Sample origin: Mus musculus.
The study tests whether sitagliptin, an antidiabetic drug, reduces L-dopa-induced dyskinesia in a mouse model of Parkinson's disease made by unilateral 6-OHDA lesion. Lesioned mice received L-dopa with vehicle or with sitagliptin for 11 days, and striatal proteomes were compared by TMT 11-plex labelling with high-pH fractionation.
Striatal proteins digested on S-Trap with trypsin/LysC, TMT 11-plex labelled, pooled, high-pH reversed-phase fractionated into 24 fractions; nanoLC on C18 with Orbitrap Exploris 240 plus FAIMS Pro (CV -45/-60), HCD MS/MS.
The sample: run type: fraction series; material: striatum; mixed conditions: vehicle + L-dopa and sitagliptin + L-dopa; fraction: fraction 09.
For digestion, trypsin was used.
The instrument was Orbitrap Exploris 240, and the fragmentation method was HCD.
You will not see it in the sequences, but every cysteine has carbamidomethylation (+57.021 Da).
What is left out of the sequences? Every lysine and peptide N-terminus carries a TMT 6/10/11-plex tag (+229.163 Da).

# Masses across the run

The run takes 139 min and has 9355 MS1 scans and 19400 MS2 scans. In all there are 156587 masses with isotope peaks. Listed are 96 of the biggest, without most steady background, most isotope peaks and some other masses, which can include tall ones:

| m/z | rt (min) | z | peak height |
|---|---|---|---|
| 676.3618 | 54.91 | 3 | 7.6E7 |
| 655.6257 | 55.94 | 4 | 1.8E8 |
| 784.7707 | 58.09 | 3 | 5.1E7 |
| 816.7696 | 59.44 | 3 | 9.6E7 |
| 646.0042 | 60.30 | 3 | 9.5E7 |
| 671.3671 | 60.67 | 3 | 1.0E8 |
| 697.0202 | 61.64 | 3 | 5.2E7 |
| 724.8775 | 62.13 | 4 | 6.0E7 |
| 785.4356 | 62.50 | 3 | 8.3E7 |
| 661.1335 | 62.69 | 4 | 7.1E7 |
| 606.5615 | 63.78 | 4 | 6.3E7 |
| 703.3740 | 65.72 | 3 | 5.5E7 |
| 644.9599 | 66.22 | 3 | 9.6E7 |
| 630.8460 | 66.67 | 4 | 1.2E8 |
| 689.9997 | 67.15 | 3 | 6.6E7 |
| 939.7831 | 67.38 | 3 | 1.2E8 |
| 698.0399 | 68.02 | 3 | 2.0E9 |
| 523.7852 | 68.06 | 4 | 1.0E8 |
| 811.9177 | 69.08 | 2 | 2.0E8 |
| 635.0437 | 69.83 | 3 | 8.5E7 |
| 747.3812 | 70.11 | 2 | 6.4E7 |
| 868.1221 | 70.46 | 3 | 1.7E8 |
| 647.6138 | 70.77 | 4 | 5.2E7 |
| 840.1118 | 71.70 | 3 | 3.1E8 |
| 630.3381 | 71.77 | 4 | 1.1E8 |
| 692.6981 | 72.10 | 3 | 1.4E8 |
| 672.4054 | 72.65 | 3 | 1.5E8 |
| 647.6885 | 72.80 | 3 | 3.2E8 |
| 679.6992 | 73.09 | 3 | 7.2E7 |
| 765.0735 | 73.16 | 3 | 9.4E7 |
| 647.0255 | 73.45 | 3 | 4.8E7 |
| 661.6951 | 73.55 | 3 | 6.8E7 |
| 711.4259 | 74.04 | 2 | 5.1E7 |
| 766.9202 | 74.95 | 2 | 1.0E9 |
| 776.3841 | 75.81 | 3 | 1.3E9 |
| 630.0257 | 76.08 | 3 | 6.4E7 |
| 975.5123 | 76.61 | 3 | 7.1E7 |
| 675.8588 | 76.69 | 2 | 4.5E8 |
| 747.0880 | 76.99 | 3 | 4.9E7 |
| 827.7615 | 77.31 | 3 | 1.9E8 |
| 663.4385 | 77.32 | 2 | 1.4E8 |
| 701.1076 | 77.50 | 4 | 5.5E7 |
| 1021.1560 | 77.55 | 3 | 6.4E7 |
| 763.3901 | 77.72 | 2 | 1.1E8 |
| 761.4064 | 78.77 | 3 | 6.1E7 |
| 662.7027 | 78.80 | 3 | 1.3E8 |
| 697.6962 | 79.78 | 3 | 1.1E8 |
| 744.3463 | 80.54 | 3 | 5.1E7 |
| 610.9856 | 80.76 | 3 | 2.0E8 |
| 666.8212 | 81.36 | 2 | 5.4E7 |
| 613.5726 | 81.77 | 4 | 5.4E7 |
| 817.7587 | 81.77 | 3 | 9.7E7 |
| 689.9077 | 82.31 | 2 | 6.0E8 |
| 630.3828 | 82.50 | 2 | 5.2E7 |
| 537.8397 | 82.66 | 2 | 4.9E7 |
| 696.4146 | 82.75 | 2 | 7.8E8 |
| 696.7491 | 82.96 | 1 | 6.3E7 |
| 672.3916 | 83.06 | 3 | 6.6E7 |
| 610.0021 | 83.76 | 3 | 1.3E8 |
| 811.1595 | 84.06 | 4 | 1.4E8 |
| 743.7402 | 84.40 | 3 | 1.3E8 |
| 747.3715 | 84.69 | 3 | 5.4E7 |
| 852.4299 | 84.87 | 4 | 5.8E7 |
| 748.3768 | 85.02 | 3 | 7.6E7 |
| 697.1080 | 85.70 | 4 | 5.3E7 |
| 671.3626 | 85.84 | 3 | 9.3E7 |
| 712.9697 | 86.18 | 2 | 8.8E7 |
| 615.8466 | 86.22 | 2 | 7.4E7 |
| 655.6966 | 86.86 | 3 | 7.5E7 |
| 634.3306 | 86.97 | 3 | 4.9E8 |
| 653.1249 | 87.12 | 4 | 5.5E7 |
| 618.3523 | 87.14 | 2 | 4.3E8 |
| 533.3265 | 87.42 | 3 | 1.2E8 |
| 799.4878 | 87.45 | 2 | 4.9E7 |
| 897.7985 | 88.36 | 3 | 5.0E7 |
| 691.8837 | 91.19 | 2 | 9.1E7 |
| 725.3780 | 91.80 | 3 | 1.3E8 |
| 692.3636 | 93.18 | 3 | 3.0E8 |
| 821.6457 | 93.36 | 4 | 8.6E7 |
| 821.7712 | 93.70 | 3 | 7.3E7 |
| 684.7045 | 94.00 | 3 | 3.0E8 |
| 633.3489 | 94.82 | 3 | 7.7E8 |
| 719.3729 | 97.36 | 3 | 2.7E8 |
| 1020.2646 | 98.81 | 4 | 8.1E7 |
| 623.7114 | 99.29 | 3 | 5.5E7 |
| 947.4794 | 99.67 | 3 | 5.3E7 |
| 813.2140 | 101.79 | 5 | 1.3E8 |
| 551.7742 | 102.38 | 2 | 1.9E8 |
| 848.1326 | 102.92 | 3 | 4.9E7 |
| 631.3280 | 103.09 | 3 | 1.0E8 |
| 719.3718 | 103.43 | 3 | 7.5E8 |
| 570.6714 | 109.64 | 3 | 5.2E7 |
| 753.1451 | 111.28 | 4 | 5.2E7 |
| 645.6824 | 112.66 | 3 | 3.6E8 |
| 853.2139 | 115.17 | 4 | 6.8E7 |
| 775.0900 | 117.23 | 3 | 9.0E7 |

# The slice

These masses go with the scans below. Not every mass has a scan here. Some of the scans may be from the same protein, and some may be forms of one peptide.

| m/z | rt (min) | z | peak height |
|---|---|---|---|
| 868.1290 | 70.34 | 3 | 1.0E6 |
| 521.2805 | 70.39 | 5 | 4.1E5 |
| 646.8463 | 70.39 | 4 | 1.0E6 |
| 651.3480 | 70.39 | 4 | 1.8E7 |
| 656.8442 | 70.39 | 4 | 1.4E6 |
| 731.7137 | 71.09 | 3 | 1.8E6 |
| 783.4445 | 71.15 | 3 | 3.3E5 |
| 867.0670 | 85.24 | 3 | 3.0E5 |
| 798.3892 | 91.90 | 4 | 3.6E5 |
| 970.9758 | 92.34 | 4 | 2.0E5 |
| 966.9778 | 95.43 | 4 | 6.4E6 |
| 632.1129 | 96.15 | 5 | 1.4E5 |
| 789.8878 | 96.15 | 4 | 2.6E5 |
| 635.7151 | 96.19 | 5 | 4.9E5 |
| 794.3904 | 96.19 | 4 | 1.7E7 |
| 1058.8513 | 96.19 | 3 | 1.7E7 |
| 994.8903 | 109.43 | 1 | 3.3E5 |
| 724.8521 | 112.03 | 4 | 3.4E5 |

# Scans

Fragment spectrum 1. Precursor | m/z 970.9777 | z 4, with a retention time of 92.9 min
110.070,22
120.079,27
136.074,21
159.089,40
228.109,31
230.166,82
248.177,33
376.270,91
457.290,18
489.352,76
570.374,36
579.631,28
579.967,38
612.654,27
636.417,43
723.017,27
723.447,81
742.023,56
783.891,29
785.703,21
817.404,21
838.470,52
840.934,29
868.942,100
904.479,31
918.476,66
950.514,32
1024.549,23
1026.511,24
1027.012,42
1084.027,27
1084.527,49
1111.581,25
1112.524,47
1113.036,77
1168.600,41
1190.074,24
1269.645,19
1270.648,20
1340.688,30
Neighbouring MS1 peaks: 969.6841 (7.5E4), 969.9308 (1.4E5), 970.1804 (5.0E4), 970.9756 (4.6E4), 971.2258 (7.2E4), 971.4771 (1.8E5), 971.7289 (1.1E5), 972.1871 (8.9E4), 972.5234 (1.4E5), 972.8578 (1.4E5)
Top hit: AGVLAGHDNRVSCLGVTDDGM[+15.9949]AVATGSWDSFLK
Probability correct: 0.99
Source protein: Guanine nucleotide-binding protein G(I)/G(S)/G(T) subunit beta-1 (Gnb1, P62874) (or a close relative)
Peak annotations:
| m/z | ion |
|---|---|
| 376.270 | y1 |
| 489.352 | y2 |
| 636.417 | y3 |
| 723.447 | y4 |
| 838.470 | y5 |
| 1024.549 | y6 |
| 1111.581 | y7 |
| 1168.600 | y8 |
| 1269.645 | y9 |
| 1340.688 | y10 |
| 457.290 | b3 |
| 570.374 | b4 |
| 950.514 | b8 |
| 783.891 | b13++ |
| 868.942 | b15++ |
| 579.631 | b15+++ |
| 918.476 | b16++ |
| 612.654 | b16+++ |
| 1026.511 | b18++ |
| 1084.027 | b19++ |
| 723.017 | b19+++ |
| 1112.524 | b20++ |
| 742.023 | b20+++ |
| 110.070 | Imm-H |
| 120.079 | Imm-F |
| 159.089 | Imm-W |
| 230.166 | whole tag |
| 579.967 | b15+++ isotope |
| 1027.012 | b18++ isotope |
| 1084.527 | b19++ isotope |
| 1270.648 | y9 isotope |

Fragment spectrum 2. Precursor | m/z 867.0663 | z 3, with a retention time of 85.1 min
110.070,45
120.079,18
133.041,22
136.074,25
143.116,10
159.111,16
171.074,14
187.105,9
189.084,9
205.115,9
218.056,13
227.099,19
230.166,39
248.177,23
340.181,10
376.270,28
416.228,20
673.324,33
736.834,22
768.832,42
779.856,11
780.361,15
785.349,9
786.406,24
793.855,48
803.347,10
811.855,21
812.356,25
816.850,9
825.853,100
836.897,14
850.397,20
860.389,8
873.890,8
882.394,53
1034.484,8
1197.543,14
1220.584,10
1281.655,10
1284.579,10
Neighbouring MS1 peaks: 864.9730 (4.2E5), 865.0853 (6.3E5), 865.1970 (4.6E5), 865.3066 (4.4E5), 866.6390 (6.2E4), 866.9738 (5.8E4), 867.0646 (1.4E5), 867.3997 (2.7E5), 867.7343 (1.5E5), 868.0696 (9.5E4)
Top hit: ADQELM[+15.9949]TYSHDNIICGITSVS
Probability correct: 0.99
Source protein: Guanine nucleotide-binding protein G(I)/G(S)/G(T) subunit beta-1 (Gnb1, P62874)
Peak annotations:
| m/z | ion |
|---|---|
| 205.115 | y2 |
| 416.228 | b2 |
| 673.324 | b4 |
| 786.406 | b5 |
| 1034.484 | b7 |
| 1197.543 | b8 |
| 1284.579 | b9 |
| 768.832 | b11++ |
| 825.853 | b12++ |
| 882.394 | b13++ |
| 187.105 | y2-H2O |
| 1220.584 | b9-CH4SO |
| 816.850 | b12-H2O++ |
| 171.074 | int(TS-H2O) |
| 189.084 | int(TS) |
| 218.056 | int(CG) |
| 110.070 | Imm-H |
| 133.041 | Imm-C(cam) |
| 136.074 | Imm-Y |
| 230.166 | whole tag |

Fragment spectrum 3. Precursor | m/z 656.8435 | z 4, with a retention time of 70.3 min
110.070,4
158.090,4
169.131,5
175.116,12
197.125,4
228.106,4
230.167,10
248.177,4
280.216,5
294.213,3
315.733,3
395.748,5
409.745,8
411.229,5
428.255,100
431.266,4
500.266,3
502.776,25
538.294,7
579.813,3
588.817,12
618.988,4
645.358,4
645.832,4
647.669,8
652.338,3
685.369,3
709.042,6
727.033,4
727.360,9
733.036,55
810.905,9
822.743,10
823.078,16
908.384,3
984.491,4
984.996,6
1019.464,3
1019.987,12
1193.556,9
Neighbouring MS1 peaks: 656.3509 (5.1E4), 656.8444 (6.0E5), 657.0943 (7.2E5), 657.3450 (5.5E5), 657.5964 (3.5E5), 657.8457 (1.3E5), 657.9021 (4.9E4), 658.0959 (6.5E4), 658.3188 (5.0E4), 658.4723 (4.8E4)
Top hit: KACADATLSQITNNIDPVGR + a sodium ion in place of a proton (+21.982 Da) (site open)
Probability correct: 0.40
Source protein: Guanine nucleotide-binding protein G(I)/G(S)/G(T) subunit beta-1 (Gnb1, P62874), if the peptide is right
Peak annotations:
| m/z | ion |
|---|---|
| 175.116 | y1 |
| 428.255 | y4 |
| 810.905 | y15++ |
| 1019.464 | y19++ |
| 294.213 | b1++ |
| 409.745 | b3++ |
| 502.776 | b5++ |
| 538.294 | b6++ |
| 588.817 | b7++ |
| 645.358 | b8++ |
| 158.090 | y1-NH3 |
| 411.229 | y4-NH3 |
| 579.813 | b7-H2O++ |
| 652.338 | precursor-H2O++++ |
| 169.131 | int(PV-CO) |
| 197.125 | int(PV) |
| 230.167 | whole tag |

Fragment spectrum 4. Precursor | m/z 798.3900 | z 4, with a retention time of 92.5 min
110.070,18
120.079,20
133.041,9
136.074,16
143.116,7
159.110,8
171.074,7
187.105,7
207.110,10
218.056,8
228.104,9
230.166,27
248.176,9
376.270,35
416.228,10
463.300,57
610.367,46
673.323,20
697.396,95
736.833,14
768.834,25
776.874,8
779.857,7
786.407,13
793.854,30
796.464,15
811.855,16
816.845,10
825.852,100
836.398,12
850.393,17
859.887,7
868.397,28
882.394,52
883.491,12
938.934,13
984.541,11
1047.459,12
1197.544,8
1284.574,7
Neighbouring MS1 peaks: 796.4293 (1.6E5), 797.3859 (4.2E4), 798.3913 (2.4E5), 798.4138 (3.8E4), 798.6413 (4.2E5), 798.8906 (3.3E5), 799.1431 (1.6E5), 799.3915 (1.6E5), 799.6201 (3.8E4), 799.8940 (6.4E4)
Against scan 2, this peptide measures about 591.35 Da heavier. The peaks in common include that scan's b2, b4, b5, b8, b9, b11++, b12++ and b13++. Moved by the same mass: that scan's y2 to 796.464 (y5 here).
Top hit: ADQELM[+15.9949]TYSHDNIICGITSVSFSK
Probability correct: 0.99
Source protein: Guanine nucleotide-binding protein G(I)/G(S)/G(T) subunit beta-1 (Gnb1, P62874)
Peak annotations:
| m/z | ion |
|---|---|
| 376.270 | y1 |
| 463.300 | y2 |
| 610.367 | y3 |
| 697.396 | y4 |
| 796.464 | y5 |
| 883.491 | y6 |
| 984.541 | y7 |
| 416.228 | b2 |
| 673.323 | b4 |
| 786.407 | b5 |
| 1197.544 | b8 |
| 1284.574 | b9 |
| 768.834 | b11++ |
| 825.852 | b12++ |
| 882.394 | b13++ |
| 938.934 | b14++ |
| 1047.459 | b16++ |
| 816.845 | b12-H2O++ |
| 159.110 | int(SV-CO) |
| 187.105 | int(SV) |
| 218.056 | int(CG) |
| 110.070 | Imm-H |
| 120.079 | Imm-F |
| 133.041 | Imm-C(cam) |
| 136.074 | Imm-Y |
| 230.166 | whole tag |

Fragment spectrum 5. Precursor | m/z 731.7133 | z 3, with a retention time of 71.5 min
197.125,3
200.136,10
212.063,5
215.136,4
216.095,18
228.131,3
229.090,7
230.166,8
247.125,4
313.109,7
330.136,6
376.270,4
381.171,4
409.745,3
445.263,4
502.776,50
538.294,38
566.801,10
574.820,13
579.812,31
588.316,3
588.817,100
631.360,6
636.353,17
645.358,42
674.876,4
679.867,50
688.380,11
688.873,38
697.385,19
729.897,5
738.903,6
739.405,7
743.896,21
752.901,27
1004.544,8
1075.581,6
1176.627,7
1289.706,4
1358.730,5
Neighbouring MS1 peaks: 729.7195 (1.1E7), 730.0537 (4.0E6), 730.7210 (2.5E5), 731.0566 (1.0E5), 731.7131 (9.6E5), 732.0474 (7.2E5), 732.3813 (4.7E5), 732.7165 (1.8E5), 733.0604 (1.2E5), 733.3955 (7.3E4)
Top hit: KACADATLSQITNNID
Probability correct: 0.99
Source protein: Guanine nucleotide-binding protein G(I)/G(S)/G(T) subunit beta-1 (Gnb1, P62874)
Peak annotations:
| m/z | ion |
|---|---|
| 247.125 | y2 |
| 409.745 | b3++ |
| 445.263 | b4++ |
| 1004.544 | b5 |
| 502.776 | b5++ |
| 1075.581 | b6 |
| 538.294 | b6++ |
| 1176.627 | b7 |
| 588.817 | b7++ |
| 1289.706 | b8 |
| 645.358 | b8++ |
| 688.873 | b9++ |
| 752.901 | b10++ |
| 579.812 | b7-H2O++ |
| 636.353 | b8-H2O++ |
| 1358.730 | b9-H2O |
| 679.867 | b9-H2O++ |
| 743.896 | b10-H2O++ |
| 197.125 | int(TL-H2O) |
| 200.136 | int(NI-CO) |
| 215.136 | int(TL) |
| 216.095 | int(SQ) |
| 228.131 | int(NI) |
| 229.090 | int(NN) |
| 330.136 | int(TNN) |
| 230.166 | whole tag |

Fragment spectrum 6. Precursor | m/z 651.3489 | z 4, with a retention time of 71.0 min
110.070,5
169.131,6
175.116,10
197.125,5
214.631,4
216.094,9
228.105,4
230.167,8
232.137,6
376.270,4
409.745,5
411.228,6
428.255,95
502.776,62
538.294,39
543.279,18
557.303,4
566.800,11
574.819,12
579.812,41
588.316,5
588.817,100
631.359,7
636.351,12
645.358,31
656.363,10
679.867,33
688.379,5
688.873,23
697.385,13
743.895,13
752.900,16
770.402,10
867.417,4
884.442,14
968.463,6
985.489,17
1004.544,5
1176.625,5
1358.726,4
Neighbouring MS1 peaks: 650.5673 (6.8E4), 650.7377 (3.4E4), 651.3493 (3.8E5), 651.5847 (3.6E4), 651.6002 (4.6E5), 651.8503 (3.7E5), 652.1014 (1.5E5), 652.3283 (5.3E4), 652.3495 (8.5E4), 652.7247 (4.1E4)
Compared with scan 5, this peptide measures about 409.25 Da heavier. Shared peaks include scan 5's b5, b5++, b6++, b7, b7++, b8++, b9++ and b10++. Moved by the same mass: scan 5's y2 to 656.363 (y6 here).
Top hit: KACADATLSQITNNIDPVGR
Probability correct: 0.99
Source protein: Guanine nucleotide-binding protein G(I)/G(S)/G(T) subunit beta-1 (Gnb1, P62874)
Peak annotations:
| m/z | ion |
|---|---|
| 175.116 | y1 |
| 232.137 | y2 |
| 428.255 | y4 |
| 214.631 | y4++ |
| 543.279 | y5 |
| 656.363 | y6 |
| 770.402 | y7 |
| 884.442 | y8 |
| 985.489 | y9 |
| 409.745 | b3++ |
| 1004.544 | b5 |
| 502.776 | b5++ |
| 538.294 | b6++ |
| 1176.625 | b7 |
| 588.817 | b7++ |
| 645.358 | b8++ |
| 688.873 | b9++ |
| 752.900 | b10++ |
| 411.228 | y4-NH3 |
| 867.417 | y8-NH3 |
| 968.463 | y9-NH3 |
| 579.812 | b7-H2O++ |
| 636.351 | b8-H2O++ |
| 1358.726 | b9-H2O |
| 679.867 | b9-H2O++ |
| 743.895 | b10-H2O++ |
| 169.131 | int(PV-CO) |
| 197.125 | int(PV) |
| 216.094 | int(SQ) |
| 230.167 | whole tag |

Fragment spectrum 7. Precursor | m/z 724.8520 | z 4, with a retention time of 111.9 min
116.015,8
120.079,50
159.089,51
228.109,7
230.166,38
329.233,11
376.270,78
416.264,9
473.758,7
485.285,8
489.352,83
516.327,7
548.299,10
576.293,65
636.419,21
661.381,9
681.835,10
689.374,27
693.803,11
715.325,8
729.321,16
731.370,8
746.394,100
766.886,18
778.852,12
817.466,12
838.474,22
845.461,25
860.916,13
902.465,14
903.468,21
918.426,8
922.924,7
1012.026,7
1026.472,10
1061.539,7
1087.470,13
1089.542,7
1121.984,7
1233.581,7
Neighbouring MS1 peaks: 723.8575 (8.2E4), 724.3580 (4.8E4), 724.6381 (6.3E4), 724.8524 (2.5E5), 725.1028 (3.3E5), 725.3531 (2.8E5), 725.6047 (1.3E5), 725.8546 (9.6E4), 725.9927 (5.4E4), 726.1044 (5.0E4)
Top hit: unknown

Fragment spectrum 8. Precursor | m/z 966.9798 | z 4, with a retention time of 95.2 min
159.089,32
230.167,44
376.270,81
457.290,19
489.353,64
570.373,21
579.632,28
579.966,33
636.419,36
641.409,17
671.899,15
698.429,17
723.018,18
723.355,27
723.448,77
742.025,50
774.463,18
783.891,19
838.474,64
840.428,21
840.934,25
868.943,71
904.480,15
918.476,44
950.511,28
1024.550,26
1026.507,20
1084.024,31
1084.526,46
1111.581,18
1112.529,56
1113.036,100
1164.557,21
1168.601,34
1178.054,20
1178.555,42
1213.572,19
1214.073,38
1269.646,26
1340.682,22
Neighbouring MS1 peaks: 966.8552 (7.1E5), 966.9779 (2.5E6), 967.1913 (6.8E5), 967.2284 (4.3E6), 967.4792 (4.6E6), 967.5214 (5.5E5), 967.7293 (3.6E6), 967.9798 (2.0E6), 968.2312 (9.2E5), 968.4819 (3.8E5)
Against scan 1, this peptide measures about 15.99 Da lighter. Recurring here: scan 1's y3, y4, y5, y6, y7, y8, y9 and y10.
Top hit: AGVLAGHDNRVSCLGVTDDGMAVATGSWDSFLK
Probability correct: 0.99
Source protein: Guanine nucleotide-binding protein G(I)/G(S)/G(T) subunit beta-1 (Gnb1, P62874) (or a close relative)
Peak annotations:
| m/z | ion |
|---|---|
| 376.270 | y1 |
| 489.353 | y2 |
| 636.419 | y3 |
| 723.448 | y4 |
| 838.474 | y5 |
| 1024.550 | y6 |
| 1111.581 | y7 |
| 1168.601 | y8 |
| 1269.646 | y9 |
| 1340.682 | y10 |
| 457.290 | b3 |
| 570.373 | b4 |
| 641.409 | b5 |
| 698.429 | b6 |
| 950.511 | b8 |
| 783.891 | b13++ |
| 840.428 | b14++ |
| 868.943 | b15++ |
| 579.632 | b15+++ |
| 918.476 | b16++ |
| 1026.507 | b18++ |
| 1084.024 | b19++ |
| 723.018 | b19+++ |
| 1112.529 | b20++ |
| 742.025 | b20+++ |
| 1178.054 | b21++ |
| 1213.572 | b22++ |
| 159.089 | Imm-W |
| 230.167 | whole tag |
| 579.966 | b15+++ isotope |
| 723.355 | b19+++ isotope |
| 840.934 | b14++ isotope |
| 1084.526 | b19++ isotope |
| 1113.036 | b20++ isotope |
| 1178.555 | b21++ isotope |
| 1214.073 | b22++ isotope |

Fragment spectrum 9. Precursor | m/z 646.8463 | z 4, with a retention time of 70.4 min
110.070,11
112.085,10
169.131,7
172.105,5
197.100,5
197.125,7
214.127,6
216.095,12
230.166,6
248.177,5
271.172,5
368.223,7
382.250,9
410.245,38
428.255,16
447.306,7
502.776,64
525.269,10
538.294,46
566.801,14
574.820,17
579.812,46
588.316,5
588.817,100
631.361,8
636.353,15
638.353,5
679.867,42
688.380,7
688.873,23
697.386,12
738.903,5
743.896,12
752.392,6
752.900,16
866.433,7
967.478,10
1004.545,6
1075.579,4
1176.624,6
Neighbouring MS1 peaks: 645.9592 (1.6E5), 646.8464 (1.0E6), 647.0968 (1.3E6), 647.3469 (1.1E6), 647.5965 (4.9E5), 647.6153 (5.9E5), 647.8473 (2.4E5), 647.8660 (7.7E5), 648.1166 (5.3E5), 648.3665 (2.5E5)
Top hit: unassigned

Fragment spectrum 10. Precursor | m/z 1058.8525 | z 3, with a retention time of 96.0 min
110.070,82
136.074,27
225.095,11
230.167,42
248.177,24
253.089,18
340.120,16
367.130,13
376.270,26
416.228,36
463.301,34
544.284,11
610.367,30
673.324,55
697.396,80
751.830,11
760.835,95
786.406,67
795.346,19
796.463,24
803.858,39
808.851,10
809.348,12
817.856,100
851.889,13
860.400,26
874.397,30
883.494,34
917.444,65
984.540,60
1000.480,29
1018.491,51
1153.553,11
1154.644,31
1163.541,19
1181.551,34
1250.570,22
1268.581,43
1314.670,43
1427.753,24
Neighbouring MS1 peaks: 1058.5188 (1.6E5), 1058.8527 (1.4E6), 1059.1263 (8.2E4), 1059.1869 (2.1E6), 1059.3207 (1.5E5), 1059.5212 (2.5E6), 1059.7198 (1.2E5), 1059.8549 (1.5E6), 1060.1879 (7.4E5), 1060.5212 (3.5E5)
Relative to scan 4, this peptide measures about 16.00 Da lighter. Shared peaks include scan 4's b5, y1, y2, y3, y4, y5, y6 and y7. Shifted by that mass, divided by the ion's charge: that scan's b8 to 1181.551, b9 to 1268.581, b11++ to 760.835, b12++ to 817.856, b13++ to 874.397.
Top hit: ADQELMTYSHDNIICGITSVSFSK
Probability correct: 0.99
Source protein: Guanine nucleotide-binding protein G(I)/G(S)/G(T) subunit beta-1 (Gnb1, P62874)
Peak annotations:
| m/z | ion |
|---|---|
| 376.270 | y1 |
| 463.301 | y2 |
| 610.367 | y3 |
| 697.396 | y4 |
| 796.463 | y5 |
| 883.494 | y6 |
| 984.540 | y7 |
| 1154.644 | y9 |
| 1314.670 | y10 |
| 1427.753 | y11 |
| 416.228 | b2 |
| 544.284 | b3 |
| 673.324 | b4 |
| 786.406 | b5 |
| 917.444 | b6 |
| 1018.491 | b7 |
| 1181.551 | b8 |
| 1268.581 | b9 |
| 760.835 | b11++ |
| 817.856 | b12++ |
| 874.397 | b13++ |
| 1000.480 | b7-H2O |
| 1163.541 | b8-H2O |
| 1250.570 | b9-H2O |
| 751.830 | b11-H2O++ |
| 808.851 | b12-H2O++ |
| 809.348 | b12-NH3++ |
| 1153.553 | a8 |
| 225.095 | int(SH) |
| 253.089 | int(HD) |
| 340.120 | int(SHD) |
| 367.130 | int(HDN) |
| 110.070 | Imm-H |
| 136.074 | Imm-Y |
| 230.167 | whole tag |

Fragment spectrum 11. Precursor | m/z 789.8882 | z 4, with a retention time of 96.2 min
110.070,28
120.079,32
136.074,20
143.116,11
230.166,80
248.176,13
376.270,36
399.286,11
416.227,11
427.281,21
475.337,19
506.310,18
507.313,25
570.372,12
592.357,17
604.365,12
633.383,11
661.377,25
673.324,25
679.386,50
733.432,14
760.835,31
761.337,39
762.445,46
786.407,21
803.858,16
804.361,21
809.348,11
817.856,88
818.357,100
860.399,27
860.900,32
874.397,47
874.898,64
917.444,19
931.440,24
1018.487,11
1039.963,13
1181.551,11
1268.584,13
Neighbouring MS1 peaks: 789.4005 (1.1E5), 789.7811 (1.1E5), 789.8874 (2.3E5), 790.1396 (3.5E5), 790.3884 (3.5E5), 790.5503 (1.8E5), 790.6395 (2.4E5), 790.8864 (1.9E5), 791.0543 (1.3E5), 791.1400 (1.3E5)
Relative to scan 10, this peptide measures about 18.01 Da lighter. Shared peaks include scan 10's b6, b7, b8, b9, b11++, b12++, b13++ and y1. Shifted by that mass: that scan's y3 to 592.357, y4 to 679.386.
Top hit: ADQELMTYSHDNIICGITSVSFS[-18.0106]K
Probability correct: 0.85
Source protein: Guanine nucleotide-binding protein G(I)/G(S)/G(T) subunit beta-1 (Gnb1, P62874)
Peak annotations:
| m/z | ion |
|---|---|
| 376.270 | y1 |
| 592.357 | y3 |
| 679.386 | y4 |
| 416.227 | b2 |
| 673.324 | b4 |
| 786.407 | b5 |
| 917.444 | b6 |
| 1018.487 | b7 |
| 1181.551 | b8 |
| 1268.584 | b9 |
| 760.835 | b11++ |
| 817.856 | b12++ |
| 874.397 | b13++ |
| 427.281 | y2-H2O |
| 661.377 | y4-H2O |
| 809.348 | b12-NH3++ |
| 110.070 | Imm-H |
| 120.079 | Imm-F |
| 136.074 | Imm-Y |
| 230.166 | whole tag |
| 761.337 | b11++ isotope |
| 818.357 | b12++ isotope |
| 874.898 | b13++ isotope |

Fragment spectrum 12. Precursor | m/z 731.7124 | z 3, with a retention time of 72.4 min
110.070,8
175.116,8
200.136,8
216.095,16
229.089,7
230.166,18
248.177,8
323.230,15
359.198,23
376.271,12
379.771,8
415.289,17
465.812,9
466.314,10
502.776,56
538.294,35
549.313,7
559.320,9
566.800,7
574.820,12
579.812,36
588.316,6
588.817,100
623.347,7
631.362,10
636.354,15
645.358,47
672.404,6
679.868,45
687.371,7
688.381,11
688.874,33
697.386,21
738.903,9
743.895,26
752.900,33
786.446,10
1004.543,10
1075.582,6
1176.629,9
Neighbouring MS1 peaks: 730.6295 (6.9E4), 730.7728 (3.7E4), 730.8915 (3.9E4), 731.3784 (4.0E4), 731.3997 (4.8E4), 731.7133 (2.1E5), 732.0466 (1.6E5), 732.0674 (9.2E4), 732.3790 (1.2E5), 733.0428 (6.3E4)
Same precursor as scan 5. Shared peaks include scan 5's b5++, b6, b6++, b7, b7++, b8++, b9++ and b10++.
Top hit: KACADATLSQITNNID
Probability correct: 0.75
Source protein: Guanine nucleotide-binding protein G(I)/G(S)/G(T) subunit beta-1 (Gnb1, P62874), if the peptide is right
Peak annotations:
| m/z | ion |
|---|---|
| 1004.543 | b5 |
| 502.776 | b5++ |
| 1075.582 | b6 |
| 538.294 | b6++ |
| 1176.629 | b7 |
| 588.817 | b7++ |
| 645.358 | b8++ |
| 688.874 | b9++ |
| 752.900 | b10++ |
| 579.812 | b7-H2O++ |
| 636.354 | b8-H2O++ |
| 679.868 | b9-H2O++ |
| 743.895 | b10-H2O++ |
| 216.095 | int(SQ) |
| 229.089 | int(NN) |
| 230.166 | whole tag |

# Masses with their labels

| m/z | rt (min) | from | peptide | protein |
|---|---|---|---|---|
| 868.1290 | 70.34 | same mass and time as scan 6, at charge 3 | KACADATLSQITNNIDPVGR | Gnb1 |
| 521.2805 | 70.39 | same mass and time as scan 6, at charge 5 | KACADATLSQITNNIDPVGR | Gnb1 |
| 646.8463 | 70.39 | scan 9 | unassigned | - |
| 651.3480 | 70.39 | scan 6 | KACADATLSQITNNIDPVGR | Gnb1 |
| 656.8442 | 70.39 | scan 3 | KACADATLSQITNNIDPVGR, carrying a sodium ion in place of a proton (+21.982 Da) at an undetermined site (only a guess) | Gnb1, if the peptide is right |
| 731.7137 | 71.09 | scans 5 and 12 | KACADATLSQITNNID | Gnb1 |
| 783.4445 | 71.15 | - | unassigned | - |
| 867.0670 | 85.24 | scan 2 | ADQELM[+15.9949]TYSHDNIICGITSVS | Gnb1 |
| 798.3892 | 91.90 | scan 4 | ADQELM[+15.9949]TYSHDNIICGITSVSFSK | Gnb1 |
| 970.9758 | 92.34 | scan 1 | AGVLAGHDNRVSCLGVTDDGM[+15.9949]AVATGSWDSFLK | Gnb1 (or a close relative) |
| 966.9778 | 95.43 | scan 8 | AGVLAGHDNRVSCLGVTDDGMAVATGSWDSFLK | Gnb1 (or a close relative) |
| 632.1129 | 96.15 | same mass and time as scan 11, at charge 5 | ADQELMTYSHDNIICGITSVSFS[-18.0106]K | Gnb1 |
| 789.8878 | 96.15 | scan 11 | ADQELMTYSHDNIICGITSVSFS[-18.0106]K | Gnb1 |
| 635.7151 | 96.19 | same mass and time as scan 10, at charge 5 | ADQELMTYSHDNIICGITSVSFSK | Gnb1 |
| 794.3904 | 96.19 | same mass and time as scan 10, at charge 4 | ADQELMTYSHDNIICGITSVSFSK | Gnb1 |
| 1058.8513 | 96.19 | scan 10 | ADQELMTYSHDNIICGITSVSFSK | Gnb1 |
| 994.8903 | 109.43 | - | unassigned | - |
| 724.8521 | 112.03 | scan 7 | unassigned | - |

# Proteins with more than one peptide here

- Scans 1, 2, 4, 5, 6, 8, 10 and 11: 5 peptides of Guanine nucleotide-binding protein G(I)/G(S)/G(T) subunit beta-1 (Gnb1, P62874). These scans cover residues 23-42, 257-280 and 305-337 of its 340 residues. 1 of the peptides could also come from a close relative. Scans 3 and 12 may belong here too.